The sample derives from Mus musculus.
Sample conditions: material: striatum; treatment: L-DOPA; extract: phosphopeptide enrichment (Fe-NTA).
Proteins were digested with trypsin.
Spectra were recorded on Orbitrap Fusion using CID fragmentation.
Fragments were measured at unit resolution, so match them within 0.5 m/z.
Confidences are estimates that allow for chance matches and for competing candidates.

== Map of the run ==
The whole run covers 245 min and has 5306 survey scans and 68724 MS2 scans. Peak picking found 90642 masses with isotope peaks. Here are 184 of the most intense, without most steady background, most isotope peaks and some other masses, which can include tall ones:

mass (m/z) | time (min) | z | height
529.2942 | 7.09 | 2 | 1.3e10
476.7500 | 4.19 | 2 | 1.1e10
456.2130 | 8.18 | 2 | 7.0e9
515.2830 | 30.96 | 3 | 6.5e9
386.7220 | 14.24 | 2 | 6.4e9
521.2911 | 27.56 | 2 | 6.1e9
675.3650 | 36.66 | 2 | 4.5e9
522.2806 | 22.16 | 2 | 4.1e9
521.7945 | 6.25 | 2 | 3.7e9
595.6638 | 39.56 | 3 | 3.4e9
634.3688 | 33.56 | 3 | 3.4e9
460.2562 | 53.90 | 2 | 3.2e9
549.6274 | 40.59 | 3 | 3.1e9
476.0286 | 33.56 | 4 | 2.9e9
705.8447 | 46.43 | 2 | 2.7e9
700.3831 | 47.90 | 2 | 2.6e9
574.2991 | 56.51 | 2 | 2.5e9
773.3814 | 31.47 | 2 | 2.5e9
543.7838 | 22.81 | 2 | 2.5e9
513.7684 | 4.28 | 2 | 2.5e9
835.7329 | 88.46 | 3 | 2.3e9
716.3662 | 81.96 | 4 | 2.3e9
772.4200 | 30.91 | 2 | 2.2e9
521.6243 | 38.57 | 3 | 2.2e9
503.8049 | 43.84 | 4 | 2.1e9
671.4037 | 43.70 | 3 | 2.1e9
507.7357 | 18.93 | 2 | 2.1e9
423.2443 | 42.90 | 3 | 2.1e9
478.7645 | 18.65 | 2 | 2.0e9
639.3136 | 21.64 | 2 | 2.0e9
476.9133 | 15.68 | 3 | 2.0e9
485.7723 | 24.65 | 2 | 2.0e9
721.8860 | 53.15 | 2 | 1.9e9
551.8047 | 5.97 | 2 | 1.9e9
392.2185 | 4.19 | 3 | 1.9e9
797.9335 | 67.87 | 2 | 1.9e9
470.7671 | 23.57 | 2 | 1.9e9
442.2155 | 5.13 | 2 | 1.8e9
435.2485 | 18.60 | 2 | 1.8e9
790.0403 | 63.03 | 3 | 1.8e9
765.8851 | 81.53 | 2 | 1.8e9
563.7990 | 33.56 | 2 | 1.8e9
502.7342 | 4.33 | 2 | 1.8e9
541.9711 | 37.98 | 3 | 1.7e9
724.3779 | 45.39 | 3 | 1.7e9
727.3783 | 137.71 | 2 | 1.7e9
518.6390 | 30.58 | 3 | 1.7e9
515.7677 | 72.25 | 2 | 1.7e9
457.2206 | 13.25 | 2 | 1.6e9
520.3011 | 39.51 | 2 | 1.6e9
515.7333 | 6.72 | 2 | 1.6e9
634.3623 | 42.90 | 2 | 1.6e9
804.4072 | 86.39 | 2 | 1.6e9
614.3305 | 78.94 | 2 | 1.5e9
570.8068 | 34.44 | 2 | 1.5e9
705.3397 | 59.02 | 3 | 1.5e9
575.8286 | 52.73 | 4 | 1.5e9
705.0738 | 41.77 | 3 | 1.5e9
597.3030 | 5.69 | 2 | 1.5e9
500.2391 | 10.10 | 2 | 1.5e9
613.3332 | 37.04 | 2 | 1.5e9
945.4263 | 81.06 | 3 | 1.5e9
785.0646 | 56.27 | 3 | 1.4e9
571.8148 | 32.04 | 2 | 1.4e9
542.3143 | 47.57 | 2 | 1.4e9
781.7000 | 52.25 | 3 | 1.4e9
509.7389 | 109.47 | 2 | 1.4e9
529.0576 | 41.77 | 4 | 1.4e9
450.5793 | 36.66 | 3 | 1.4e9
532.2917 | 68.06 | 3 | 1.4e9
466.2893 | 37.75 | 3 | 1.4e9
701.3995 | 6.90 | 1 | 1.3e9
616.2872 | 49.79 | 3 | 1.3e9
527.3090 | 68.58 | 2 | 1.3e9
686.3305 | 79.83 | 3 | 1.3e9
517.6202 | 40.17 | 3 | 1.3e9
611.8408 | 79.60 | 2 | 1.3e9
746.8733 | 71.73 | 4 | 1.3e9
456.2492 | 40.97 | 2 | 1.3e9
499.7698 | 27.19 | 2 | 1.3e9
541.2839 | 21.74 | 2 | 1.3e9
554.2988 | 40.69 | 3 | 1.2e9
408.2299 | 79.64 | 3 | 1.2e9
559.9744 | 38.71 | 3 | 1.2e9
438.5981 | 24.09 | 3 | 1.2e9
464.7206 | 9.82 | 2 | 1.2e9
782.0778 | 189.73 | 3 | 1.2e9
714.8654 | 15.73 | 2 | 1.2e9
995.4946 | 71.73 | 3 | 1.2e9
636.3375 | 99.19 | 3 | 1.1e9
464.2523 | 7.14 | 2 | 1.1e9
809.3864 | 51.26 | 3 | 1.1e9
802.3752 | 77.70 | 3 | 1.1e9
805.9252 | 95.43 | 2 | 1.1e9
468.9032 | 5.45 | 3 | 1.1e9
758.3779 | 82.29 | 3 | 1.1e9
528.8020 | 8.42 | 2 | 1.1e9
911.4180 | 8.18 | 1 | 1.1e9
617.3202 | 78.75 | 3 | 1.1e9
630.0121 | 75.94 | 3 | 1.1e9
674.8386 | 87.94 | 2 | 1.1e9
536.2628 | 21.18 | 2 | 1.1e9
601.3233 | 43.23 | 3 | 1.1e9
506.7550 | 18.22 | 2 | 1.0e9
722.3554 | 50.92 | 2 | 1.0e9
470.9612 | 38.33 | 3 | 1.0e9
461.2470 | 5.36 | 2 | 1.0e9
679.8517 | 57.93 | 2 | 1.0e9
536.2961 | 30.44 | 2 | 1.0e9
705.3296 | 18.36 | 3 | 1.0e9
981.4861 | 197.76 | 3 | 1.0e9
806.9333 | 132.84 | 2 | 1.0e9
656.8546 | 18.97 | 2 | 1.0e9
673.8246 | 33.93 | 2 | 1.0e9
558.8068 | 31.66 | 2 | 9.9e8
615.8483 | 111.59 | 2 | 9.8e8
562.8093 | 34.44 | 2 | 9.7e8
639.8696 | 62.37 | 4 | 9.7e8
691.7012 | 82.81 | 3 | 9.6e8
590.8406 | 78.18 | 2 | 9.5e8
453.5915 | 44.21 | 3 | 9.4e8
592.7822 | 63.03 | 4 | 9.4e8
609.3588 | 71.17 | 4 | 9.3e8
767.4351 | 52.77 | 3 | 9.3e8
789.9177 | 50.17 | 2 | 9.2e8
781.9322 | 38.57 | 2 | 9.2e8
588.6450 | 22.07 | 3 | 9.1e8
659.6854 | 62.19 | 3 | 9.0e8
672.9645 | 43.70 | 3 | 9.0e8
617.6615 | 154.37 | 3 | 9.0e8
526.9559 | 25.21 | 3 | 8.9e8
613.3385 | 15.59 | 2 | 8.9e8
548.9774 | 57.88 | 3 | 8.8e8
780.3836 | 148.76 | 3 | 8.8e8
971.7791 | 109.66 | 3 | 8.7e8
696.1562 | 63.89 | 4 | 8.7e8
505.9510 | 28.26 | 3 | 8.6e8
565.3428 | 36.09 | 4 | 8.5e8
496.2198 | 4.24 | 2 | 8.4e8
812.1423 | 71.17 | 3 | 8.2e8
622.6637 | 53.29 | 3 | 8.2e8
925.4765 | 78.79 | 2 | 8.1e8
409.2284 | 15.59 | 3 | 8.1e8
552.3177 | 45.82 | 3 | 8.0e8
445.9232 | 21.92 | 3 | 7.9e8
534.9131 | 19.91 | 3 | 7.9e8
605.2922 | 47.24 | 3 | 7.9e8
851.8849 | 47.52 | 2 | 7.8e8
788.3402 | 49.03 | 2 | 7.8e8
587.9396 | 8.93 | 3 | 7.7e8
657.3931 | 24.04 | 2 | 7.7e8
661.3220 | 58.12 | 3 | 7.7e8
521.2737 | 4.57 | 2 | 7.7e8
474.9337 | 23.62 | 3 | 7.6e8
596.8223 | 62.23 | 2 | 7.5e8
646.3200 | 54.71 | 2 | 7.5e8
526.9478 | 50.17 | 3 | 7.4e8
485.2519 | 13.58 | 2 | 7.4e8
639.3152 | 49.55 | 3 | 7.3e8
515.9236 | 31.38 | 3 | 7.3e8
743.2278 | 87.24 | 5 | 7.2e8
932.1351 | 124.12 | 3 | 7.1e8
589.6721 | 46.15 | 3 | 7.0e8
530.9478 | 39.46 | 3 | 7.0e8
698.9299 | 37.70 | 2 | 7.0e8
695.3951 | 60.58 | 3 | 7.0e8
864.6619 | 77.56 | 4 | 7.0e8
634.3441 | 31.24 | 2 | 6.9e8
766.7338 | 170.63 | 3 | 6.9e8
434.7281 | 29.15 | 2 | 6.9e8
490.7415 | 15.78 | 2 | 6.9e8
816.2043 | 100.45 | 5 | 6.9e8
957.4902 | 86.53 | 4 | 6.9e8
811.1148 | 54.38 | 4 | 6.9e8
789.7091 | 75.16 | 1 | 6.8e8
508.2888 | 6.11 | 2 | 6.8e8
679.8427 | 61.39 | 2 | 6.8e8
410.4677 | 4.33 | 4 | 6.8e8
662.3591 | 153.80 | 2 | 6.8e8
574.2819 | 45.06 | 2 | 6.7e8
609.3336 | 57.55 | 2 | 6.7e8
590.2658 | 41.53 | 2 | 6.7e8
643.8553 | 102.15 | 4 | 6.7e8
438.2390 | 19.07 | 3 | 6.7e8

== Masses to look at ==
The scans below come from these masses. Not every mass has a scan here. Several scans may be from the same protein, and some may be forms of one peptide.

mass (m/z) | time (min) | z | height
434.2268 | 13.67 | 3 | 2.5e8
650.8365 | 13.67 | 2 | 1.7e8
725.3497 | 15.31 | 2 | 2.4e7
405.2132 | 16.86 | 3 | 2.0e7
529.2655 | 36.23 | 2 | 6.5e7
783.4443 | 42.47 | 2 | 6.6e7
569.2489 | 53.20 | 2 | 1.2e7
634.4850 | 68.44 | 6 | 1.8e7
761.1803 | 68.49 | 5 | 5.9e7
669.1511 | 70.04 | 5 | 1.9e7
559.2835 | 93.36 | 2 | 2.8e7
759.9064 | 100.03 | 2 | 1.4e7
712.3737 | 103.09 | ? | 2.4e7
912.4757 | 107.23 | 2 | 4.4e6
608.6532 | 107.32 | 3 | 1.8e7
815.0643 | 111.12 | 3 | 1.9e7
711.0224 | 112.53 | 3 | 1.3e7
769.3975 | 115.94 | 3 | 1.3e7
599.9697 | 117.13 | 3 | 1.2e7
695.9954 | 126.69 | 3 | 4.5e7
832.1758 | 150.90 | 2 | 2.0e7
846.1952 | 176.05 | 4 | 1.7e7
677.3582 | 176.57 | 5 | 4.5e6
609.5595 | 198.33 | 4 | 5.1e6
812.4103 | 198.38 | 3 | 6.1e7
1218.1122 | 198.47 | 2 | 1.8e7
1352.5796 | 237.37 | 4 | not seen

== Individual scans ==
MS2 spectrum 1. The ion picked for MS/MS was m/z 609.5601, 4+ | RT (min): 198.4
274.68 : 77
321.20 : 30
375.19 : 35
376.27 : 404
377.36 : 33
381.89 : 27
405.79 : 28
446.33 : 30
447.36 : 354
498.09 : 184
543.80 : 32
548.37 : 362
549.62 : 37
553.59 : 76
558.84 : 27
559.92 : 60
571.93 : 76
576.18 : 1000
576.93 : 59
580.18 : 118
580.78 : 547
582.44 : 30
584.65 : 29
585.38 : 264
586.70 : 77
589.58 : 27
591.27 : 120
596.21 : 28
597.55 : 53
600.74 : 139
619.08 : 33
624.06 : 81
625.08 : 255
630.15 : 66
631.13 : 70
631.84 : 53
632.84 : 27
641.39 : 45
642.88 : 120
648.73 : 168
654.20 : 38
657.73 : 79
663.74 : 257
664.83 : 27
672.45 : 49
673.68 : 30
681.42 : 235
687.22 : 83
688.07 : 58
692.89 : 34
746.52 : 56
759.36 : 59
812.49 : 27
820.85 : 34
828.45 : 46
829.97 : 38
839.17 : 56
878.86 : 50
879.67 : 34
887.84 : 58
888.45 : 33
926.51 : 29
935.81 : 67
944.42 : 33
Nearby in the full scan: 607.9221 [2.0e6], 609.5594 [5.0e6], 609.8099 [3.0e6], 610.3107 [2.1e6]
Labelled peaks: 376.27 (y1 +K[TMT6plex]) | 447.36 (y2 +A) | 548.37 (y3 +T) | 641.39 (y9^2) | 672.45 (b4) | 759.36 (b5 +S) | 926.51 (b6 +S[Phospho]) | 585.38 (p-H3PO4^4) | 377.36 (y1 M+1)
Top candidate: [TMT6plex]-LISESS[Phospho]PMNEFETLTAK[TMT6plex]
Probability: 0.90
Close rivals: [TMT6plex]-LISES[Phospho]SPMNEFETLTAK[TMT6plex] (prob. 0.05)
Too few site-determining ions to place the modification firmly.

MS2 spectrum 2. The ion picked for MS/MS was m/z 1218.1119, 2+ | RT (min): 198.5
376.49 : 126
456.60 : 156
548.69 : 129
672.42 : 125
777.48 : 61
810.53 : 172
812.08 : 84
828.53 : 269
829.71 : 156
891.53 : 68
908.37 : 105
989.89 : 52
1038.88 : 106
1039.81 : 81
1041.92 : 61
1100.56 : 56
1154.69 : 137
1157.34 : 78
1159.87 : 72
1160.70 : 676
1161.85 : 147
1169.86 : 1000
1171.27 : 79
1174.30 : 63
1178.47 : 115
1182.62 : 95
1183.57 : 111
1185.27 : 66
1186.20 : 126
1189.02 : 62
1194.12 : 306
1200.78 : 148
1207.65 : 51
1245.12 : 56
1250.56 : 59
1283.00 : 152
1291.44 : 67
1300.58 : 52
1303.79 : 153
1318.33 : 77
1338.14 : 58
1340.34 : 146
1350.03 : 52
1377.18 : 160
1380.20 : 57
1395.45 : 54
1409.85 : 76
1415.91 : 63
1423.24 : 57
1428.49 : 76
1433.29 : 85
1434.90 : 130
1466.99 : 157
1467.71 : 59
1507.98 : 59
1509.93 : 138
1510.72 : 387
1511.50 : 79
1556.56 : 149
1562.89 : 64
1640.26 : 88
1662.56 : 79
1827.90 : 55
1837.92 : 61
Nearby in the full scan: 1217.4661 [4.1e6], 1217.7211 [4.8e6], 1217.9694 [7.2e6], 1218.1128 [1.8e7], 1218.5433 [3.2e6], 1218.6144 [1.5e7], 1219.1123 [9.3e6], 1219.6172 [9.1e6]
The same neutral mass as scan 1, at another charge and at about the same time. The peaks in common include that scan's b4, y1 and y3.
Labelled peaks: 376.49 (y1 +K[TMT6plex]) | 548.69 (y3 +TA) | 891.53 (y6 +ETL) | 1038.88 (y7 +F) | 1509.93 (y11) | 456.60 (b2 +[TMT6plex]-LI) | 672.42 (b4 +SE) | 1154.69 (b8) | 828.53 (b6-H3PO4) | 1250.56 (b9-H2O) | 829.71 (b6-H3PO4 M+1) | 1039.81 (y7 M+1)
Top candidate: [TMT6plex]-LISESS[Phospho]PMNEFETLTAK[TMT6plex]
Probability: 0.85
Close rivals: [TMT6plex]-LISES[Phospho]SPMNEFETLTAK[TMT6plex] (prob. 0.15)
Too few site-determining ions to place the modification firmly.

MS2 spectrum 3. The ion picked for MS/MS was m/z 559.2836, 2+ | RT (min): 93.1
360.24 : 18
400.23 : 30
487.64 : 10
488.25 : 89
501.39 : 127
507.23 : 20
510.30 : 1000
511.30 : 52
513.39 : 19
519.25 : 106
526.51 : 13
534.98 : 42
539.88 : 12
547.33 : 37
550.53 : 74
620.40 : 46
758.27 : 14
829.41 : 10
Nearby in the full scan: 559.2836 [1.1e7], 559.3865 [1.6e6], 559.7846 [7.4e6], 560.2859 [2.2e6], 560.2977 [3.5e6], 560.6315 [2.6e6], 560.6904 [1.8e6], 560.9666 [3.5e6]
Labelled peaks: 360.24 (y3 +ANR) | 620.40 (y5 +LF) | 829.41 (b5) | 400.23 (b2-H3PO4) | 513.39 (b3-H3PO4) | 510.30 (p-H3PO4^2) | 550.53 (p-H2O^2)
Top candidate: [TMT6plex]-TS[Phospho]LFANR
Probability: 0.65
Close rivals: [TMT6plex]-T[Phospho]SLFANR (prob. 0.30)
Too few site-determining ions to place the modification firmly.

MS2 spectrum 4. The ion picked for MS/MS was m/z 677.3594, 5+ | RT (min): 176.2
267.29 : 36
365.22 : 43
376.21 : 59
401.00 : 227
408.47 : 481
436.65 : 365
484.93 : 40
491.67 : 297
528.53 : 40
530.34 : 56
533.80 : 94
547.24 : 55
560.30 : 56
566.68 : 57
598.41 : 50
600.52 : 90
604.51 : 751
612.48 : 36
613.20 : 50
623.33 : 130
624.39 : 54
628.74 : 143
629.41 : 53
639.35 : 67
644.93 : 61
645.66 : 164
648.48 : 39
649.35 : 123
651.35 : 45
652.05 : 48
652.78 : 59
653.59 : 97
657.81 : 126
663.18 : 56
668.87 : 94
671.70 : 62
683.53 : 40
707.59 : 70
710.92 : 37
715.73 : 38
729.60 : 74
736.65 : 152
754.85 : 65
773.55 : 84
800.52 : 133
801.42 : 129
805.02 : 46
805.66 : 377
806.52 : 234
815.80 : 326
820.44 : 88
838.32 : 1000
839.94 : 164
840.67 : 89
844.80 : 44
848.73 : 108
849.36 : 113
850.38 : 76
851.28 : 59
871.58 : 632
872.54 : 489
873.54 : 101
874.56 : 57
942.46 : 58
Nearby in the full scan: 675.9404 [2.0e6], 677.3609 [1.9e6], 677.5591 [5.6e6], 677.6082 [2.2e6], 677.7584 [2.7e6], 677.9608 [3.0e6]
Labelled peaks: 604.51 (y6) | 815.80 (y9 +PGG) | 408.47 (y9^2) | 736.65 (y13^2) | 773.55 (y22^3) | 805.66 (y23^3 +P) | 729.60 (b4) | 800.52 (b5 +A) | 871.58 (b6 +A) | 436.65 (y4 or b6^2) | 657.81 (p-H3PO4^5)
Top candidate: [TMT6plex]-LSLWAAPPGPPLSGGLS[Phospho]PDSK[TMT6plex]PGGAPSSSR selected as M+1
Probability: 0.30
Close rivals: [TMT6plex]-LSLWAAPPGPPLSGGLSPDSK[TMT6plex]PGGAPSSS[Phospho]R selected as M+1 (prob. 0.10); [TMT6plex]-LSLWAAPPGPPLSGGLSPDSK[TMT6plex]PGGAPS[Phospho]SSR selected as M+1 (prob. 0.10); [TMT6plex]-LSLWAAPPGPPLSGGLSPDSK[TMT6plex]PGGAPSS[Phospho]SR selected as M+1 (prob. 0.10)
Too few site-determining ions to place the modification firmly.

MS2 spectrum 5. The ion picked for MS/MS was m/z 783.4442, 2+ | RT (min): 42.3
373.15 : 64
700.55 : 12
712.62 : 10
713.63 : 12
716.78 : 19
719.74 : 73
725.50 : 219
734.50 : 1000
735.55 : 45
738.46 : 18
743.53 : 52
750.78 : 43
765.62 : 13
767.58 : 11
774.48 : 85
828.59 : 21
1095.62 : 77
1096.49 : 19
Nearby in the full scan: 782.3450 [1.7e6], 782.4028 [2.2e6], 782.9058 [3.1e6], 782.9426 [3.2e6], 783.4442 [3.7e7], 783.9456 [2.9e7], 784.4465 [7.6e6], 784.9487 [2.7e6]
Labelled peaks: 373.15 (y3 +PTR) | 700.55 (b2 +[TMT6plex]-LK[TMT6plex]) | 828.59 (b3 +Q) | 1095.62 (b6-H3PO4) | 734.50 (p-H3PO4^2) | 774.48 (p-H2O^2) | 1096.49 (b6-H3PO4 M+1)
Top candidate: [TMT6plex]-LK[TMT6plex]QPST[Phospho]PTR
Probability: 0.50
Close rivals: [TMT6plex]-LK[TMT6plex]QPS[Phospho]TPTR (prob. 0.10)
Too few site-determining ions to place the modification firmly.

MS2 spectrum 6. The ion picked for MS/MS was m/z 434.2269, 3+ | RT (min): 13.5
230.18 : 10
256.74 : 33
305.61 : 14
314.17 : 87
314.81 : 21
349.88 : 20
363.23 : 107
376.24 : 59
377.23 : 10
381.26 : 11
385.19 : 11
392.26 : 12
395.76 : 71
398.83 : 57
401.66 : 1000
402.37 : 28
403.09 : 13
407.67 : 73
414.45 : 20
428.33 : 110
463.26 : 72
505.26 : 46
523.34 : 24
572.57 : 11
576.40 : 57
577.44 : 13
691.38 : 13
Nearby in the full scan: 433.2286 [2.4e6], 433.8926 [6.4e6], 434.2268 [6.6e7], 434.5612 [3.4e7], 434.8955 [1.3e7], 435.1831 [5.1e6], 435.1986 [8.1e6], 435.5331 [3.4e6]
Labelled peaks: 376.24 (y1 +K[TMT6plex]) | 505.26 (y2 +E) | 576.40 (y3 +A) | 691.38 (y4 +D) | 363.23 (b4^2) | 398.83 (b5^2 +A) | 463.26 (b6^2 +E) | 256.74 (b3-H3PO4^2) | 314.17 (b4-H3PO4^2) | 349.88 (b5-H3PO4^2) | 401.66 (p-H3PO4^3) | 428.33 (p-H2O^3) | 377.23 (y1 M+1) | 577.44 (y3 M+1)
Top candidate: [TMT6plex]-RGS[Phospho]DAEK[TMT6plex]
Probability: 0.99
Close rivals: none

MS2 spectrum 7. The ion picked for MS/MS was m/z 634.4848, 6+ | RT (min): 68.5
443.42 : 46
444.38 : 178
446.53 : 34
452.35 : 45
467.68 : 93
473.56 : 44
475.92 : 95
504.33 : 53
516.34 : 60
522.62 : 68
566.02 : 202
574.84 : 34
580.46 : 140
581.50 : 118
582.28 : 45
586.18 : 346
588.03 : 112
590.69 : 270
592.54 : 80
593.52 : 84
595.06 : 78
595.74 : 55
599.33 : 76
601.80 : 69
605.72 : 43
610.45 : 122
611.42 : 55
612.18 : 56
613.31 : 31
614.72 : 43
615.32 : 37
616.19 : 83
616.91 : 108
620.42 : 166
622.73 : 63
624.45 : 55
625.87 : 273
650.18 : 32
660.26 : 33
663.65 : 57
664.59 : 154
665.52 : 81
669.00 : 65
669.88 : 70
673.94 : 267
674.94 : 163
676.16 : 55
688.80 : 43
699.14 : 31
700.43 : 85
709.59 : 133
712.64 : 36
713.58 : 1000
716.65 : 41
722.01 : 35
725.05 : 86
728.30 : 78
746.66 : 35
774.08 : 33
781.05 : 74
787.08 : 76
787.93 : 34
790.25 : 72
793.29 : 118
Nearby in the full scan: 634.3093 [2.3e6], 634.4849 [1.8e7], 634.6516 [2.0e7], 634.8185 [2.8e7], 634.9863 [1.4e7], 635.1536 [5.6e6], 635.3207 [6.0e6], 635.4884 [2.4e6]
Labelled peaks: 504.33 (y2 +QK[TMT6plex]) | 444.38 (y6^2) | 566.02 (y8^2 +SR) | 709.59 (y11^2 +ADT) | 700.43 (b2 +[TMT6plex]-K[TMT6plex]L) | 713.58 (b9^2) | 580.46 (b7-H3PO4^2) | 664.59 (b9-H3PO4^2)
Top candidate: [TMT6plex]-K[TMT6plex]LSSSES[Phospho]PAPDTGSSAASGEADTSRPGTQQK[TMT6plex]
Probability: 0.40
Close rivals: [TMT6plex]-K[TMT6plex]LSSSESPAPDTGSSAAS[Phospho]GEADTSRPGTQQK[TMT6plex] (prob. 0.10); [TMT6plex]-K[TMT6plex]LSS[Phospho]SESPAPDTGSSAASGEADTSRPGTQQK[TMT6plex] (prob. 0.10); [TMT6plex]-K[TMT6plex]LSSSESPAPDTGSS[Phospho]AASGEADTSRPGTQQK[TMT6plex] (prob. 0.10)
Too few site-determining ions to place the modification firmly.

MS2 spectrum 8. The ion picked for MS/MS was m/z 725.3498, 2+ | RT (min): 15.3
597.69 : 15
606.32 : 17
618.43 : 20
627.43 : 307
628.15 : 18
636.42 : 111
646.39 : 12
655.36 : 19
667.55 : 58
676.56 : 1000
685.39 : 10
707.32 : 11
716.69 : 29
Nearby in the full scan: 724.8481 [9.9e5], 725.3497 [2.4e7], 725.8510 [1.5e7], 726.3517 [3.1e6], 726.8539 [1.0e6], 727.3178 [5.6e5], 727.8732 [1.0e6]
Labelled peaks: 636.42 (y6-H2O) | 676.56 (p-H3PO4^2)
Top candidate: [TMT6plex]-RRSS[Phospho]AAS[Phospho]LGR
Probability: 0.20
Close rivals: [TMT6plex]-RRS[Phospho]SAAS[Phospho]LGR (prob. 0.20); [TMT6plex]-RRS[Phospho]S[Phospho]AASLGR (prob. 0.15)
Too few site-determining ions to place the modification firmly.

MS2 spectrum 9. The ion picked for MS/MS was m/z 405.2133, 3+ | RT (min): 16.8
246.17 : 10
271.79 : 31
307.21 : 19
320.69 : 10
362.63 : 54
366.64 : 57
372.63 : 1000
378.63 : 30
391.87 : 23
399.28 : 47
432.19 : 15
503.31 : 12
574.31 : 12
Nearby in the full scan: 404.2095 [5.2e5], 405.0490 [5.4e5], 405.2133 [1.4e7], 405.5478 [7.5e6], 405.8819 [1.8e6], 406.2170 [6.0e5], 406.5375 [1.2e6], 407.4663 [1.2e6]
Labelled peaks: 503.31 (y5) | 574.31 (y6 +A) | 391.87 (b5^2) | 271.79 (b3-H3PO4^2) | 372.63 (p-H3PO4^3) | 399.28 (p-H2O^3)
Top candidate: [TMT6plex]-RSS[Phospho]AASLGR
Probability: 0.45
Close rivals: [TMT6plex]-RS[Phospho]SAASLGR (prob. 0.45)
Too few site-determining ions to place the modification firmly.

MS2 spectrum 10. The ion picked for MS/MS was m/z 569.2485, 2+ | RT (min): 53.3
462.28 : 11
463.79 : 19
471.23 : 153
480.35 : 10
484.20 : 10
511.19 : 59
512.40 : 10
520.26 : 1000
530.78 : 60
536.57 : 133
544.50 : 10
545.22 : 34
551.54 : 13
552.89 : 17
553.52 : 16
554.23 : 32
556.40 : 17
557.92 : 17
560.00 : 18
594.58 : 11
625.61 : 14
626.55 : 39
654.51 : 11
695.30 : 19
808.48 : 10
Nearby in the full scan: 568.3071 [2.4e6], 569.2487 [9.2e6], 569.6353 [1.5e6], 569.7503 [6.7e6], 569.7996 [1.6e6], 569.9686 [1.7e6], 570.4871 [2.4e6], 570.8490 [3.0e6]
Labelled peaks: 626.55 (b4) | 520.26 (p-H3PO4^2)
Top candidate: [TMT6plex]-SS[Phospho]AAS[Phospho]LGR
Probability: 0.50
Close rivals: [TMT6plex]-S[Phospho]SAAS[Phospho]LGR (prob. 0.45)
Too few site-determining ions to place the modification firmly.

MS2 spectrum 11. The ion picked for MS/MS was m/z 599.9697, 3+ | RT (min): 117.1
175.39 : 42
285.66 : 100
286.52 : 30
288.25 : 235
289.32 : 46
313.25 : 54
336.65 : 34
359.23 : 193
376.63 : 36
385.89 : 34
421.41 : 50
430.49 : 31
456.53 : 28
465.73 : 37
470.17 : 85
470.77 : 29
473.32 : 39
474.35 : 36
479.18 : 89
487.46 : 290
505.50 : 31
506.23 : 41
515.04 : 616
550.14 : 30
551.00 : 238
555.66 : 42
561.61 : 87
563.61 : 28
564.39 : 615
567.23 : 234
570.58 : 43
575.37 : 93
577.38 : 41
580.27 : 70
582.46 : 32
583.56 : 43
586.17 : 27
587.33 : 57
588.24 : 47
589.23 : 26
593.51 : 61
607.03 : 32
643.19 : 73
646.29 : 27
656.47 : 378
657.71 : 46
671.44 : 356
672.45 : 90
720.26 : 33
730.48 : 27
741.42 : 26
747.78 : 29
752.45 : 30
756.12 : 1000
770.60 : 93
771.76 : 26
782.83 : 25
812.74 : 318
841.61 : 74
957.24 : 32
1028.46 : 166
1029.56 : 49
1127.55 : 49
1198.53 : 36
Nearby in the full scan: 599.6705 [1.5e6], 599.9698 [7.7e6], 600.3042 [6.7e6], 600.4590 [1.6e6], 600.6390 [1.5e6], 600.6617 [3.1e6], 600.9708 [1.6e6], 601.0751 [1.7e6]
Labelled peaks: 288.25 (y2 +IR) | 359.23 (y3 +A) | 487.46 (y4 +Q) | 671.44 (y6 +AI) | 770.60 (y7 +V) | 385.89 (y7^2) | 841.61 (y8 +A) | 421.41 (y8^2) | 593.51 (y11^2 +QSE) | 741.42 (b4) | 479.18 (b6^2 +SE) | 1028.46 (b7 +A) | 515.04 (b7^2) | 1127.55 (b8 +V) | 564.39 (b8^2) | 1198.53 (b9 +A) | 656.47 (b10^2 +I) | 756.12 (b12^2 +QA) | 812.74 (b13^2 +I) | 582.46 (y5-H2O) | 730.48 (b5-H3PO4) | 465.73 (b7-H3PO4^2) | 551.00 (b9-H3PO4^2) | 567.23 (p-H3PO4^3) | 672.45 (y6 M+1) | 771.76 (y7 M+1)
Top candidate: [TMT6plex]-T[Phospho]DSQSEAVAIQAIR
Probability: 0.55
Close rivals: [TMT6plex]-TDS[Phospho]QSEAVAIQAIR (prob. 0.35); [TMT6plex]-TDSQS[Phospho]EAVAIQAIR (prob. 0.05)
Too few site-determining ions to place the modification firmly.

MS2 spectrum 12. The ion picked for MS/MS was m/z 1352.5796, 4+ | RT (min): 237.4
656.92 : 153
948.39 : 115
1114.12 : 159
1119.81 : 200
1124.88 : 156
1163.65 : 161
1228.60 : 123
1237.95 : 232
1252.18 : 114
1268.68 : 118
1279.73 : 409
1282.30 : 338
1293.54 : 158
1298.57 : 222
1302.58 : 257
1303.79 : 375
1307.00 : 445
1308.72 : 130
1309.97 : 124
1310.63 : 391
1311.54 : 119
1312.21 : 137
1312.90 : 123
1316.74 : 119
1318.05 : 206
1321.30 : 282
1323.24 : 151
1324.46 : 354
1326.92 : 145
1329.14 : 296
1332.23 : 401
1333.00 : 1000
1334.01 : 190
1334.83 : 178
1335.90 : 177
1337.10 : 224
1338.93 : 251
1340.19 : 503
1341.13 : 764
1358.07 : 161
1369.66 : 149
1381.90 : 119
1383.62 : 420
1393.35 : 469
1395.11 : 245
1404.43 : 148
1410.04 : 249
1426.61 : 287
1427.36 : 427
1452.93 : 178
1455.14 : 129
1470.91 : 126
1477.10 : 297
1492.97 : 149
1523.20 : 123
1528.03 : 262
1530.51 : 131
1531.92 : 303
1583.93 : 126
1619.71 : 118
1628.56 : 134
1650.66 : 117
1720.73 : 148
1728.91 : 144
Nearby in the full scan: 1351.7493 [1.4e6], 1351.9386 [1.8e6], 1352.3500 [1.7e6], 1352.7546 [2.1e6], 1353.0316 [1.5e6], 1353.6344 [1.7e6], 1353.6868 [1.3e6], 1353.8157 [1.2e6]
Labelled peaks: none made
Top candidate: no peptide assigned

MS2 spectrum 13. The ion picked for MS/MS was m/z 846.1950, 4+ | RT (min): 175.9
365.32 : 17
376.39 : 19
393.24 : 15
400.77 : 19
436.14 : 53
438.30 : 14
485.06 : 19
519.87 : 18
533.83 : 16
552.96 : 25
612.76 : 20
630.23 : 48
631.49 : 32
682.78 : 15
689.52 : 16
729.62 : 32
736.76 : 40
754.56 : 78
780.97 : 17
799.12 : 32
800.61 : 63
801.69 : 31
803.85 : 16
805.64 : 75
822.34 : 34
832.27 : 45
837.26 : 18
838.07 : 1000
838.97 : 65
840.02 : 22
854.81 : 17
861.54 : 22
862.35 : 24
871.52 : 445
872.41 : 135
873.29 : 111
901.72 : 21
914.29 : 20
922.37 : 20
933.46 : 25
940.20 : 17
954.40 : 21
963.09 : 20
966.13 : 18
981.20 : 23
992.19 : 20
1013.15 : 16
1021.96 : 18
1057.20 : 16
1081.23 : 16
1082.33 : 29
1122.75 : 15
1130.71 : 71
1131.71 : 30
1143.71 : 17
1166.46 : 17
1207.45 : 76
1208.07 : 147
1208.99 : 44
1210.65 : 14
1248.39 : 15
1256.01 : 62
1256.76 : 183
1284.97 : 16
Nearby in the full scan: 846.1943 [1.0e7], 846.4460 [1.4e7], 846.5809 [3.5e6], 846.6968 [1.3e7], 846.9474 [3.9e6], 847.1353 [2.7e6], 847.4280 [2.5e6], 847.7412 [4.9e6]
Labelled peaks: 436.14 (y4) | 933.46 (y17^2) | 1130.71 (y21^2) | 1208.07 (y23^2 +PG) | 838.07 (y24^3 +P) | 729.62 (b4) | 800.61 (b5 +A) | 871.52 (b6 +A) | 801.69 (b5 M+1) | 872.41 (b6 M+1)
Top candidate: [TMT6plex]-LSLWAAPPGPPLSGGLS[Phospho]PDSK[TMT6plex]PGGAPSSSR
Probability: 0.65
Close rivals: [TMT6plex]-LSLWAAPPGPPLSGGLSPDSK[TMT6plex]PGGAPSS[Phospho]SR (prob. 0.05); [TMT6plex]-LSLWAAPPGPPLSGGLSPDSK[TMT6plex]PGGAPSSS[Phospho]R (prob. 0.05); [TMT6plex]-LSLWAAPPGPPLSGGLSPDSK[TMT6plex]PGGAPS[Phospho]SSR (prob. 0.05)
Too few site-determining ions to place the modification firmly.

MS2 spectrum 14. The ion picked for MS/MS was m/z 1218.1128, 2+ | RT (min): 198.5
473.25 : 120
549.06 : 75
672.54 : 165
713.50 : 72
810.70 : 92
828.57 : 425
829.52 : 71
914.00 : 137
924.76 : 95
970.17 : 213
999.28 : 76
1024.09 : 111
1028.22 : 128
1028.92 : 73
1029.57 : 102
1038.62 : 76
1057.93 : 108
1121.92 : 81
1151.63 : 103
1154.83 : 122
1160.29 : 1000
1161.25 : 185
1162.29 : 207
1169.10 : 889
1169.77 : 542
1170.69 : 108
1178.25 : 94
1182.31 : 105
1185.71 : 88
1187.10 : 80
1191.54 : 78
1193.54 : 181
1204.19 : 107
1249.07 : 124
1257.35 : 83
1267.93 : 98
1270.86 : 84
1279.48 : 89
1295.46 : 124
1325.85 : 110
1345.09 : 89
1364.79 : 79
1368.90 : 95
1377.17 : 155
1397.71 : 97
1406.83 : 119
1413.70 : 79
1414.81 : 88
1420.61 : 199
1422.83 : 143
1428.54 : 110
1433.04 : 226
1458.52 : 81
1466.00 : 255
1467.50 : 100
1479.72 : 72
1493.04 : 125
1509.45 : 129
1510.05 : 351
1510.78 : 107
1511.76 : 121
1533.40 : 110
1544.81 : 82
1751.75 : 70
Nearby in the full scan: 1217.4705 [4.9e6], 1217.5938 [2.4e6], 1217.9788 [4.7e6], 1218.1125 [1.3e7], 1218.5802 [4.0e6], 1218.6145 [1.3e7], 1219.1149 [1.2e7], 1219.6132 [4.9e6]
Same precursor as scan 2 and at about the same time. Recurring here: that scan's b4, b8, y7 and y11.
Labelled peaks: 1038.62 (y7) | 1510.05 (y11) | 672.54 (b4) | 1154.83 (b8) | 1397.71 (b10 +NE) | 1544.81 (b11 +F) | 828.57 (b6-H3PO4) | 1169.10 (p-H3PO4^2) | 829.52 (b6-H3PO4 M+1)
Top candidate: [TMT6plex]-LISESS[Phospho]PMNEFETLTAK[TMT6plex]
Probability: 0.75
Close rivals: [TMT6plex]-LISES[Phospho]SPMNEFETLTAK[TMT6plex] (prob. 0.10)
Too few site-determining ions to place the modification firmly.

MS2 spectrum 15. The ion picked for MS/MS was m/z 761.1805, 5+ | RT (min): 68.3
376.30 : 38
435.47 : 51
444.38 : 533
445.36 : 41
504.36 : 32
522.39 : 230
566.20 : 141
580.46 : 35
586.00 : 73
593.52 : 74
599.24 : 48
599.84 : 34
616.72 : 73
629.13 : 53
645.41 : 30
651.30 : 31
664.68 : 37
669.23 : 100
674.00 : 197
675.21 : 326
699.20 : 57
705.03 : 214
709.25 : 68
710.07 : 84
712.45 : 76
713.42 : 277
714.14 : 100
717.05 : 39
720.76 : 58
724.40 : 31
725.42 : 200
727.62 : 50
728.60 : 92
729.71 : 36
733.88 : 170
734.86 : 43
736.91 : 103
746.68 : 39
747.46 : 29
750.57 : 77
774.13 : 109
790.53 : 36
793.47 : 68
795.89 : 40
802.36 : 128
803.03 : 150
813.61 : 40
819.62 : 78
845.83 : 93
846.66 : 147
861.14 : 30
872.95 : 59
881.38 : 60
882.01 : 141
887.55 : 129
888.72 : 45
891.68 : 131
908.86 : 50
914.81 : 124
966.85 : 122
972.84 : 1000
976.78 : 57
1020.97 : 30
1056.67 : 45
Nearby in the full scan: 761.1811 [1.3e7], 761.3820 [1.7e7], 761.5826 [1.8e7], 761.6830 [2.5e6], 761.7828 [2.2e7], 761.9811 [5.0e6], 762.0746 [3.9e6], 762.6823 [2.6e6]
Labelled peaks: 376.30 (y1 +K[TMT6plex]) | 504.36 (y2 +Q) | 790.53 (y5 +GTQ) | 887.55 (y6 +P) | 444.38 (y6^2) | 522.39 (y7^2 +R) | 674.00 (y10^2 +DTS) | 774.13 (y12^2 +EA) | 802.36 (y13^2 +G) | 1020.97 (b16^2) | 1056.67 (b17^2 +A) | 972.84 (b25^3) | 580.46 (b7-H3PO4^2) | 888.72 (y6 M+1)
Top candidate: [TMT6plex]-K[TMT6plex]LSSSES[Phospho]PAPDTGSSAASGEADTSRPGTQQK[TMT6plex]
Probability: 0.45
Close rivals: [TMT6plex]-K[TMT6plex]LSS[Phospho]SESPAPDTGSSAASGEADTSRPGTQQK[TMT6plex] (prob. 0.15); [TMT6plex]-K[TMT6plex]LSSS[Phospho]ESPAPDTGSSAASGEADTSRPGTQQK[TMT6plex] (prob. 0.15); [TMT6plex]-K[TMT6plex]LS[Phospho]SSESPAPDTGSSAASGEADTSRPGTQQK[TMT6plex] (prob. 0.15)
Too few site-determining ions to place the modification firmly.

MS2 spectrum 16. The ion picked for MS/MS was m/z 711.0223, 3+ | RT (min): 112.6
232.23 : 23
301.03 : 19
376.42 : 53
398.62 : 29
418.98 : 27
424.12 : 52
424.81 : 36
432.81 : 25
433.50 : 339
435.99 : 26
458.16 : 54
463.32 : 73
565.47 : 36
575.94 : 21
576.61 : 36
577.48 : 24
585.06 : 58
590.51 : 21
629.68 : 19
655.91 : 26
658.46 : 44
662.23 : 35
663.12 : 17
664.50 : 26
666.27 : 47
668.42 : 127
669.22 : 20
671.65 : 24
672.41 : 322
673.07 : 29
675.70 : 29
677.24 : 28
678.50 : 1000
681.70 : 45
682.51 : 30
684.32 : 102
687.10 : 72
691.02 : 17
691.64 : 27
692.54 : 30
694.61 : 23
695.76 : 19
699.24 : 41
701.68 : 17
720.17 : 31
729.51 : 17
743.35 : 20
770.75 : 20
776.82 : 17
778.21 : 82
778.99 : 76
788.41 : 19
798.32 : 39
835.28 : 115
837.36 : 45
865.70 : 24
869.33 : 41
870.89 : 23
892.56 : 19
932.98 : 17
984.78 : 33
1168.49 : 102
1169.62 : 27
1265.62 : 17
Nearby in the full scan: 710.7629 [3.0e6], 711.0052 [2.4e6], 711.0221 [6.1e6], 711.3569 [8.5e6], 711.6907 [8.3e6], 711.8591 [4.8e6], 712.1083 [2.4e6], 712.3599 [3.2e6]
Labelled peaks: 232.23 (y2 +GR) | 458.16 (y4 +PE) | 684.32 (y6 +PE) | 798.32 (y8 +GG) | 1168.49 (y11 +PSW) | 668.42 (y12^2 +S[Phospho]) | 666.27 (y6-H2O) | 433.50 (b6-H3PO4^2) | 678.50 (p-H3PO4^3) | 1169.62 (y11 M+1)
Top candidate: [TMT6plex]-RPLLSS[Phospho]PSWGGPEPEGR
Probability: 0.95
Close rivals: none

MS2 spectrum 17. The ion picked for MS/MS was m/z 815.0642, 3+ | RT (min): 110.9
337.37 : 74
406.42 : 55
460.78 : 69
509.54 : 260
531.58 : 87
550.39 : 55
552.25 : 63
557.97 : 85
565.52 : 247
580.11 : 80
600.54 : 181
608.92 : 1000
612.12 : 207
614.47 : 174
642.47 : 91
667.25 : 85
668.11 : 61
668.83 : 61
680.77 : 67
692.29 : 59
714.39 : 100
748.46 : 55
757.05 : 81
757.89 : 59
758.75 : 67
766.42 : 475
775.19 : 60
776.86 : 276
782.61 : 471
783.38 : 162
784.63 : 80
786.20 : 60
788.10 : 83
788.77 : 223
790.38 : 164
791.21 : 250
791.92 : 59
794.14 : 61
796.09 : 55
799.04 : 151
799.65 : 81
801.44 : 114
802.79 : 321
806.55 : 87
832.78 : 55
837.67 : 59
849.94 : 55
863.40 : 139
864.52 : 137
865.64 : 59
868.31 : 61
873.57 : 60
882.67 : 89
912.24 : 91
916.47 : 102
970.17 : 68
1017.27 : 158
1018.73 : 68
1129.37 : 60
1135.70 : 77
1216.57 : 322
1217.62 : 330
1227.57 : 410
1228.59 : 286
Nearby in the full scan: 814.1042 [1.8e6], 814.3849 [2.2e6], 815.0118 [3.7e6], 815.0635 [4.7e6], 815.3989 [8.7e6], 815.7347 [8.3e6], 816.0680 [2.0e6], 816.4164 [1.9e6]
Labelled peaks: 580.11 (y6) | 667.25 (y7 +S) | 1216.57 (y13) | 608.92 (y13^2) | 791.21 (y17^2) | 916.47 (y20^2 +PPG) | 612.12 (b4) | 863.40 (b7 +PPG) | 557.97 (b10^2 +PGP) | 1227.57 (b11 +L) | 642.47 (b13-H3PO4^2) | 782.61 (p-H3PO4^3) | 1228.59 (b11 M+1)
Top candidate: [TMT6plex]-ST[Phospho]GGPPGPGPLPGPQGLSSSSGSR
Probability: 0.50
Close rivals: [TMT6plex]-S[Phospho]TGGPPGPGPLPGPQGLSSSSGSR (prob. 0.40)
Too few site-determining ions to place the modification firmly.

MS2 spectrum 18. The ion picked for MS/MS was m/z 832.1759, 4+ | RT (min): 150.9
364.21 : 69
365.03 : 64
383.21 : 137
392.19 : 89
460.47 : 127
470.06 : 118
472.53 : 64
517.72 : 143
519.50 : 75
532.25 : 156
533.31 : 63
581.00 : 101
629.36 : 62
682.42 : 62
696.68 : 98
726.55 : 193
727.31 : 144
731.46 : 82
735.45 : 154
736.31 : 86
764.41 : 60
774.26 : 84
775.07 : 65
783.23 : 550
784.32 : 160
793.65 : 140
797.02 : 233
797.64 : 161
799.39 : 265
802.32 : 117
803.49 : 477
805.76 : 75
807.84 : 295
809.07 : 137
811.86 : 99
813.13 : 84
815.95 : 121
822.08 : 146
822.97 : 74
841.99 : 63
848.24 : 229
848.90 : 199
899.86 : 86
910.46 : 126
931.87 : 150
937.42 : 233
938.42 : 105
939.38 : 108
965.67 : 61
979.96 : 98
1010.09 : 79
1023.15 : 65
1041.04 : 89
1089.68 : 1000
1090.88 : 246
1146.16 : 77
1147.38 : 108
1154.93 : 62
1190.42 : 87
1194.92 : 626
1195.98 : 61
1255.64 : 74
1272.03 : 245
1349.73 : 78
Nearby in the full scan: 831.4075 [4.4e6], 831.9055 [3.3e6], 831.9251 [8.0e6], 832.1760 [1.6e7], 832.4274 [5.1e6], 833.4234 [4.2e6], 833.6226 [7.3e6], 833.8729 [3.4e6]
Labelled peaks: 731.46 (y14^2) | 899.86 (y17^2 +GLS[Phospho]) | 1041.04 (y20^2 +GPQ) | 1089.68 (y21^2 +P) | 1194.92 (y23^2 +PL) | 797.02 (y23^3) | 815.95 (y24^3 +G) | 1272.03 (y25^2 +P) | 848.24 (y25^3) | 532.25 (b4) | 629.36 (b5 +P) | 937.42 (b9) | 848.90 (b17^2) | 533.31 (b4 M+1) | 938.42 (b9 M+1)
Top candidate: [TMT6plex]-STGGPPGPGPLPGPQGLS[Phospho]SSSGSRELLGAELR selected as M+1
Probability: 0.50
Close rivals: [TMT6plex]-STGGPPGPGPLPGPQGLSSSSGS[Phospho]RELLGAELR selected as M+1 (prob. 0.20); [TMT6plex]-STGGPPGPGPLPGPQGLSSSS[Phospho]GSRELLGAELR selected as M+1 (prob. 0.05); [TMT6plex]-STGGPPGPGPLPGPQGLSS[Phospho]SSGSRELLGAELR selected as M+1 (prob. 0.05)
Too few site-determining ions to place the modification firmly.

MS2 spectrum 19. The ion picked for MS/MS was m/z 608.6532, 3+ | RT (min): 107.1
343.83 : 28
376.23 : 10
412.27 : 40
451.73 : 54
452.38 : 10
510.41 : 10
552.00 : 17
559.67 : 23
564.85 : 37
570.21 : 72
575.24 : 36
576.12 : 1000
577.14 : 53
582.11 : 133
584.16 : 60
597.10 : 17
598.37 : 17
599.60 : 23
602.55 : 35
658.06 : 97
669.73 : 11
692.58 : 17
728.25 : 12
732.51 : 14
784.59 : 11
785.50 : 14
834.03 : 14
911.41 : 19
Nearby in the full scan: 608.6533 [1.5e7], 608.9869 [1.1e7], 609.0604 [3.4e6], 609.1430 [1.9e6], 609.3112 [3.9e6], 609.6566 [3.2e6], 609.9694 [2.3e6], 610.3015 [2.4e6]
Labelled peaks: 343.83 (y4^2) | 451.73 (y6^2 +SE) | 564.85 (y8^2 +PE) | 658.06 (y9^2 +W) | 412.27 (b2-H3PO4) | 911.41 (b6-H3PO4) | 576.12 (p-H3PO4^3)
Top candidate: [TMT6plex]-LS[Phospho]WPESEGK[TMT6plex]PR
Probability: 0.99
Close rivals: none

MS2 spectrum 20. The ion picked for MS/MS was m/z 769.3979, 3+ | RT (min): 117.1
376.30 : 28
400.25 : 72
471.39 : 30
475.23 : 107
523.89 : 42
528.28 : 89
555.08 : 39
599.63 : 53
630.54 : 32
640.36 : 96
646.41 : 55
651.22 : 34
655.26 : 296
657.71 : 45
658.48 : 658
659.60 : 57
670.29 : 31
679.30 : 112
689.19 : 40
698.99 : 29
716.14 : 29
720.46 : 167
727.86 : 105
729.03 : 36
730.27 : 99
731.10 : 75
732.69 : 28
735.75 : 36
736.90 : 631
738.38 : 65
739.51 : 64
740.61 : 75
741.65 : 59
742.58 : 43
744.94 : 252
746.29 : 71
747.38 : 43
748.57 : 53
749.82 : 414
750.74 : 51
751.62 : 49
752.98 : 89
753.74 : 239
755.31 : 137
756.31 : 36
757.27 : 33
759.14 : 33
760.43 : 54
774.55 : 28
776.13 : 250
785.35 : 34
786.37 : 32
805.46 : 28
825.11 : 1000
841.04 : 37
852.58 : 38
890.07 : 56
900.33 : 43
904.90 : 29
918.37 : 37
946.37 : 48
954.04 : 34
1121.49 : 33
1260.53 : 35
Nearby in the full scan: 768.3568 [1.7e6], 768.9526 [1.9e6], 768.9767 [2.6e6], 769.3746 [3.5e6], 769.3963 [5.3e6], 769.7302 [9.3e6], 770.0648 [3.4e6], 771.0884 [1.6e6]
Labelled peaks: 400.25 (y4) | 471.39 (y5 +A) | 528.28 (y6 +G) | 1260.53 (y14) | 679.30 (y15^2 +P) | 727.86 (y16^2 +P) | 825.11 (y18^2 +PP) | 658.48 (b4) | 755.31 (b5 +P) | 852.58 (b6 +P) | 475.23 (b7^2 +P) | 890.07 (b16^2) | 640.36 (b4-H2O) | 655.26 (b11-H3PO4^2) | 698.99 (b12-H3PO4^2) | 805.46 (b15-H3PO4^2) | 841.04 (b16-H3PO4^2) | 776.13 (y18-H3PO4^2 or y17^2) | 736.90 (p-H3PO4^3) | 659.60 (b4 M+1) | 756.31 (b5 M+1)
Top candidate: [TMT6plex]-LESVPPPPPS[Phospho]PSAAAAGAPGAR
Probability: 0.80
Close rivals: [TMT6plex]-LESVPPPPPSPS[Phospho]AAAAGAPGAR (prob. 0.15)
Too few site-determining ions to place the modification firmly.

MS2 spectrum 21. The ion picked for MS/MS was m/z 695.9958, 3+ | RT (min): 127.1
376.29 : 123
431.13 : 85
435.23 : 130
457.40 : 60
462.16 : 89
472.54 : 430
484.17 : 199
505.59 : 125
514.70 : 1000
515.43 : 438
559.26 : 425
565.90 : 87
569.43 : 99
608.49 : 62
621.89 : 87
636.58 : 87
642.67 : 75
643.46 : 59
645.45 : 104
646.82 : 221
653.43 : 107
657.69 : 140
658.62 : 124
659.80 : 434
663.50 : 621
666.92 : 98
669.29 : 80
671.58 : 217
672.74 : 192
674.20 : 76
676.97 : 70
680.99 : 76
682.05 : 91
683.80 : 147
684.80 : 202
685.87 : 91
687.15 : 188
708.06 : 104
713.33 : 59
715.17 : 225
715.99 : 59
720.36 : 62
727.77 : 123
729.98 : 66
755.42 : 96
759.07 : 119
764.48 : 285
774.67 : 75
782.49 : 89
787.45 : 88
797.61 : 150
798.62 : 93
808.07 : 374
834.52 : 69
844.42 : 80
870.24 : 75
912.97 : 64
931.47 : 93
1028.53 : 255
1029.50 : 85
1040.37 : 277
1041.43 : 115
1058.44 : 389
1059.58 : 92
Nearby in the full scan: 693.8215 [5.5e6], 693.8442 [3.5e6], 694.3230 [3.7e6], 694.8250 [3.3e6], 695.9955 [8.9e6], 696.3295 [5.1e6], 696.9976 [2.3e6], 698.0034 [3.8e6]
Labelled peaks: 472.54 (y4) | 559.26 (y5 +S) | 787.45 (y7 +DL) | 931.47 (y9 +SG) | 1028.53 (y10 +P) | 514.70 (y10^2) | 645.45 (y12^2 +C[Carbamidomethyl]T) | 797.61 (b5) | 1058.44 (b7 +C[Carbamidomethyl]T) | 621.89 (b9^2 +PS) | 708.06 (b11^2 +GD) | 764.48 (b12^2 +L) | 808.07 (b13^2 +S) | 912.97 (b15^2 +PL) | 457.40 (y9-H2O^2) | 759.07 (b13-H3PO4^2) | 844.42 (y8 or y16-H3PO4^2) | 663.50 (p-H3PO4^3) | 798.62 (b5 M+1) | 1029.50 (y10 M+1) | 1059.58 (b7 M+1)
Top candidate: [TMT6plex]-ALS[Phospho]TDC[Carbamidomethyl]TPSGDLSPLSR
Probability: 0.65
Close rivals: [TMT6plex]-ALST[Phospho]DC[Carbamidomethyl]TPSGDLSPLSR (prob. 0.30)
Too few site-determining ions to place the modification firmly.

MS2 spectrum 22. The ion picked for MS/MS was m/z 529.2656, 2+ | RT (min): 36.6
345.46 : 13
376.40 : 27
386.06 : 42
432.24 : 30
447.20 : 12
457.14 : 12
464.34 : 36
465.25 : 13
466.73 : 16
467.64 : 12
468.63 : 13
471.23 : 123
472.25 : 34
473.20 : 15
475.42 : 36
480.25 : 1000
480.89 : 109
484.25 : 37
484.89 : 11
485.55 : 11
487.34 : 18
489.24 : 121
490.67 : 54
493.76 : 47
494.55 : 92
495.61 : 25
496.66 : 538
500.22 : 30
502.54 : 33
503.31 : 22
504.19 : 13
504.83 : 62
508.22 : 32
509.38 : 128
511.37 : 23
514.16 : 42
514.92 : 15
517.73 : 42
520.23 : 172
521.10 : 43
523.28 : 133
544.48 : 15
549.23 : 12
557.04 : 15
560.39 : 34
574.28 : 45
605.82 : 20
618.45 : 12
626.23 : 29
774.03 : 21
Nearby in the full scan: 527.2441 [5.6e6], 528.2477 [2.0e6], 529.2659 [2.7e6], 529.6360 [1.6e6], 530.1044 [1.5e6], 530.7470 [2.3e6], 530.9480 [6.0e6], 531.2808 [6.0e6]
Labelled peaks: 432.24 (y4) | 574.28 (y6 +AA) | 484.25 (b2 +[TMT6plex]-S[Phospho]S) | 626.23 (b4 +AA) | 386.06 (b2-H3PO4) | 480.25 (p-H3PO4^2) | 520.23 (p-H2O^2)
Top candidate: [TMT6plex]-S[Phospho]SAASLGR
Probability: 0.50
Close rivals: [TMT6plex]-SS[Phospho]AASLGR (prob. 0.45)
Too few site-determining ions to place the modification firmly.

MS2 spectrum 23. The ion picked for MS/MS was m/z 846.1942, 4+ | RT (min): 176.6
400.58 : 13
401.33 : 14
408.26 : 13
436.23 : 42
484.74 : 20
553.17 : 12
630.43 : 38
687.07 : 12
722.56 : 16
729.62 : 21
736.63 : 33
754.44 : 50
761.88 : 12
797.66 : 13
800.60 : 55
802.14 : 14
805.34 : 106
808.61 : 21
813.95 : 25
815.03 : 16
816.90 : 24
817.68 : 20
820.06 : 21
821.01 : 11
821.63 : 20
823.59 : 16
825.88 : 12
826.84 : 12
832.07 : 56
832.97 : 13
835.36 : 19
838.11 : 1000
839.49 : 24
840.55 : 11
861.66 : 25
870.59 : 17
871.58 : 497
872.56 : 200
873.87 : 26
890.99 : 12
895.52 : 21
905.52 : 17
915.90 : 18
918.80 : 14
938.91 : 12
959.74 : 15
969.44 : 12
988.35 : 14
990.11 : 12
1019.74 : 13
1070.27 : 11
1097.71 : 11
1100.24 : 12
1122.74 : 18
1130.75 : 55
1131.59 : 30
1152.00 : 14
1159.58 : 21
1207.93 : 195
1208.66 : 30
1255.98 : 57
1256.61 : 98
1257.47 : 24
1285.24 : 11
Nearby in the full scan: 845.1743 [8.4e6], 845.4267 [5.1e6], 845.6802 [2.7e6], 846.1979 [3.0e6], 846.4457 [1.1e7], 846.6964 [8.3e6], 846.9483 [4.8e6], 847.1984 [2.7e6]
Labelled peaks: 436.23 (y4) | 630.43 (y11^2) | 736.63 (y13^2 +PD) | 820.06 (y14^2 +S[Phospho]) | 1130.75 (y21^2) | 1207.93 (y23^2 +PG) | 1256.61 (y24^2 +P) | 838.11 (y24^3) | 861.66 (y25^3 +A) | 729.62 (b4) | 800.60 (b5 +A) | 871.58 (b6 +A) | 805.34 (y24-H3PO4^3 or y23^3)
Top candidate: [TMT6plex]-LSLWAAPPGPPLSGGLS[Phospho]PDSK[TMT6plex]PGGAPSSSR
Probability: 0.55
Close rivals: [TMT6plex]-LSLWAAPPGPPLSGGLSPDSK[TMT6plex]PGGAPS[Phospho]SSR (prob. 0.10); [TMT6plex]-LSLWAAPPGPPLSGGLSPDSK[TMT6plex]PGGAPSS[Phospho]SR (prob. 0.10); [TMT6plex]-LSLWAAPPGPPLSGGLSPDSK[TMT6plex]PGGAPSSS[Phospho]R (prob. 0.10)
Too few site-determining ions to place the modification firmly.

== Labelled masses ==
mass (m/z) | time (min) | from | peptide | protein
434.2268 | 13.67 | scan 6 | [TMT6plex]-RGS[Phospho]DAEK[TMT6plex] | Agap2
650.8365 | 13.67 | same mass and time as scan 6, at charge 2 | [TMT6plex]-RGS[Phospho]DAEK[TMT6plex] | Agap2
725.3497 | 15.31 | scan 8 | [TMT6plex]-RRSS[Phospho]AAS[Phospho]LGR (only a guess) | Agap2, if the peptide is right
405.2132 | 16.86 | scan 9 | [TMT6plex]-RSS[Phospho]AASLGR (site uncertain) | Agap2
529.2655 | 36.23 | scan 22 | [TMT6plex]-S[Phospho]SAASLGR (site uncertain) | Agap2
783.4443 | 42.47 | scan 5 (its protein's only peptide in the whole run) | [TMT6plex]-LK[TMT6plex]QPST[Phospho]PTR (uncertain) | Map2k2, if the peptide is right (rests on one peptide)
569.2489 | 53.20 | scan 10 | [TMT6plex]-SS[Phospho]AAS[Phospho]LGR (site uncertain) | Agap2
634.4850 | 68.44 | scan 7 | [TMT6plex]-K[TMT6plex]LSSSES[Phospho]PAPDTGSSAASGEADTSRPGTQQK[TMT6plex] (only a guess) | Kif21a, if the peptide is right
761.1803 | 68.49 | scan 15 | [TMT6plex]-K[TMT6plex]LSSSES[Phospho]PAPDTGSSAASGEADTSRPGTQQK[TMT6plex] (site uncertain) | Kif21a
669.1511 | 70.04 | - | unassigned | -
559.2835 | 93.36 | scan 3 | [TMT6plex]-TS[Phospho]LFANR (site uncertain) | Agap2
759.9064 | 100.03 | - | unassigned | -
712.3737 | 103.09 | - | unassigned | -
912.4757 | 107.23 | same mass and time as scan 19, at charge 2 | [TMT6plex]-LS[Phospho]WPESEGK[TMT6plex]PR | Agap2
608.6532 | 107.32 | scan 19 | [TMT6plex]-LS[Phospho]WPESEGK[TMT6plex]PR | Agap2
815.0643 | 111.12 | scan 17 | [TMT6plex]-ST[Phospho]GGPPGPGPLPGPQGLSSSSGSR (site uncertain) | Agap2
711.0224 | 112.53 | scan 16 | [TMT6plex]-RPLLSS[Phospho]PSWGGPEPEGR | Agap2
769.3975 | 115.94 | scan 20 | [TMT6plex]-LESVPPPPPS[Phospho]PSAAAAGAPGAR (site uncertain) | Agap2
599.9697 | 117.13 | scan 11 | [TMT6plex]-T[Phospho]DSQSEAVAIQAIR (site uncertain) | Agap2
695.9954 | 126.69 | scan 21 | [TMT6plex]-ALS[Phospho]TDC[Carbamidomethyl]TPSGDLSPLSR (site uncertain) | Agap2
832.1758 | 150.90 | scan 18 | [TMT6plex]-STGGPPGPGPLPGPQGLS[Phospho]SSSGSRELLGAELR selected as M+1 (site uncertain) | Agap2
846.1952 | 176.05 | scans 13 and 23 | [TMT6plex]-LSLWAAPPGPPLSGGLS[Phospho]PDSK[TMT6plex]PGGAPSSSR (site uncertain) | Agap2
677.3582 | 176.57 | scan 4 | [TMT6plex]-LSLWAAPPGPPLSGGLS[Phospho]PDSK[TMT6plex]PGGAPSSSR selected as M+1 (only a guess) | Agap2, if the peptide is right
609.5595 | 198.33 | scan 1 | [TMT6plex]-LISESS[Phospho]PMNEFETLTAK[TMT6plex] (site uncertain) | Kif21a
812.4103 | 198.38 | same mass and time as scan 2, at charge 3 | [TMT6plex]-LISESS[Phospho]PMNEFETLTAK[TMT6plex] (site uncertain) | Kif21a
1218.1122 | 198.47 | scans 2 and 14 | [TMT6plex]-LISESS[Phospho]PMNEFETLTAK[TMT6plex] (site uncertain) | Kif21a
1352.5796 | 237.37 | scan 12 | unassigned | -

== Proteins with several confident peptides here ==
- Scans 1, 2, 14 and 15: 2 peptides of Kinesin-like protein KIF21A (Kif21a, Q9QXL2). These scans cover residues 253-269 and 853-883 of its 1672 residues. Scan 7 may belong here too.
- Scans 3, 6, 9, 10, 11, 13, 16, 17, 18, 19, 20, 21, 22 and 23: 12 peptides of Arf-GAP with GTPase, ANK repeat and PH domain-containing protein 2 (Agap2, Q3UHD9). These scans cover residues 24-45, 112-158, 210-220, 349-380, 641-654, 800-816, 919-932 and 1170-1178 of its 1186 residues. Scans 4 and 8 may belong here too.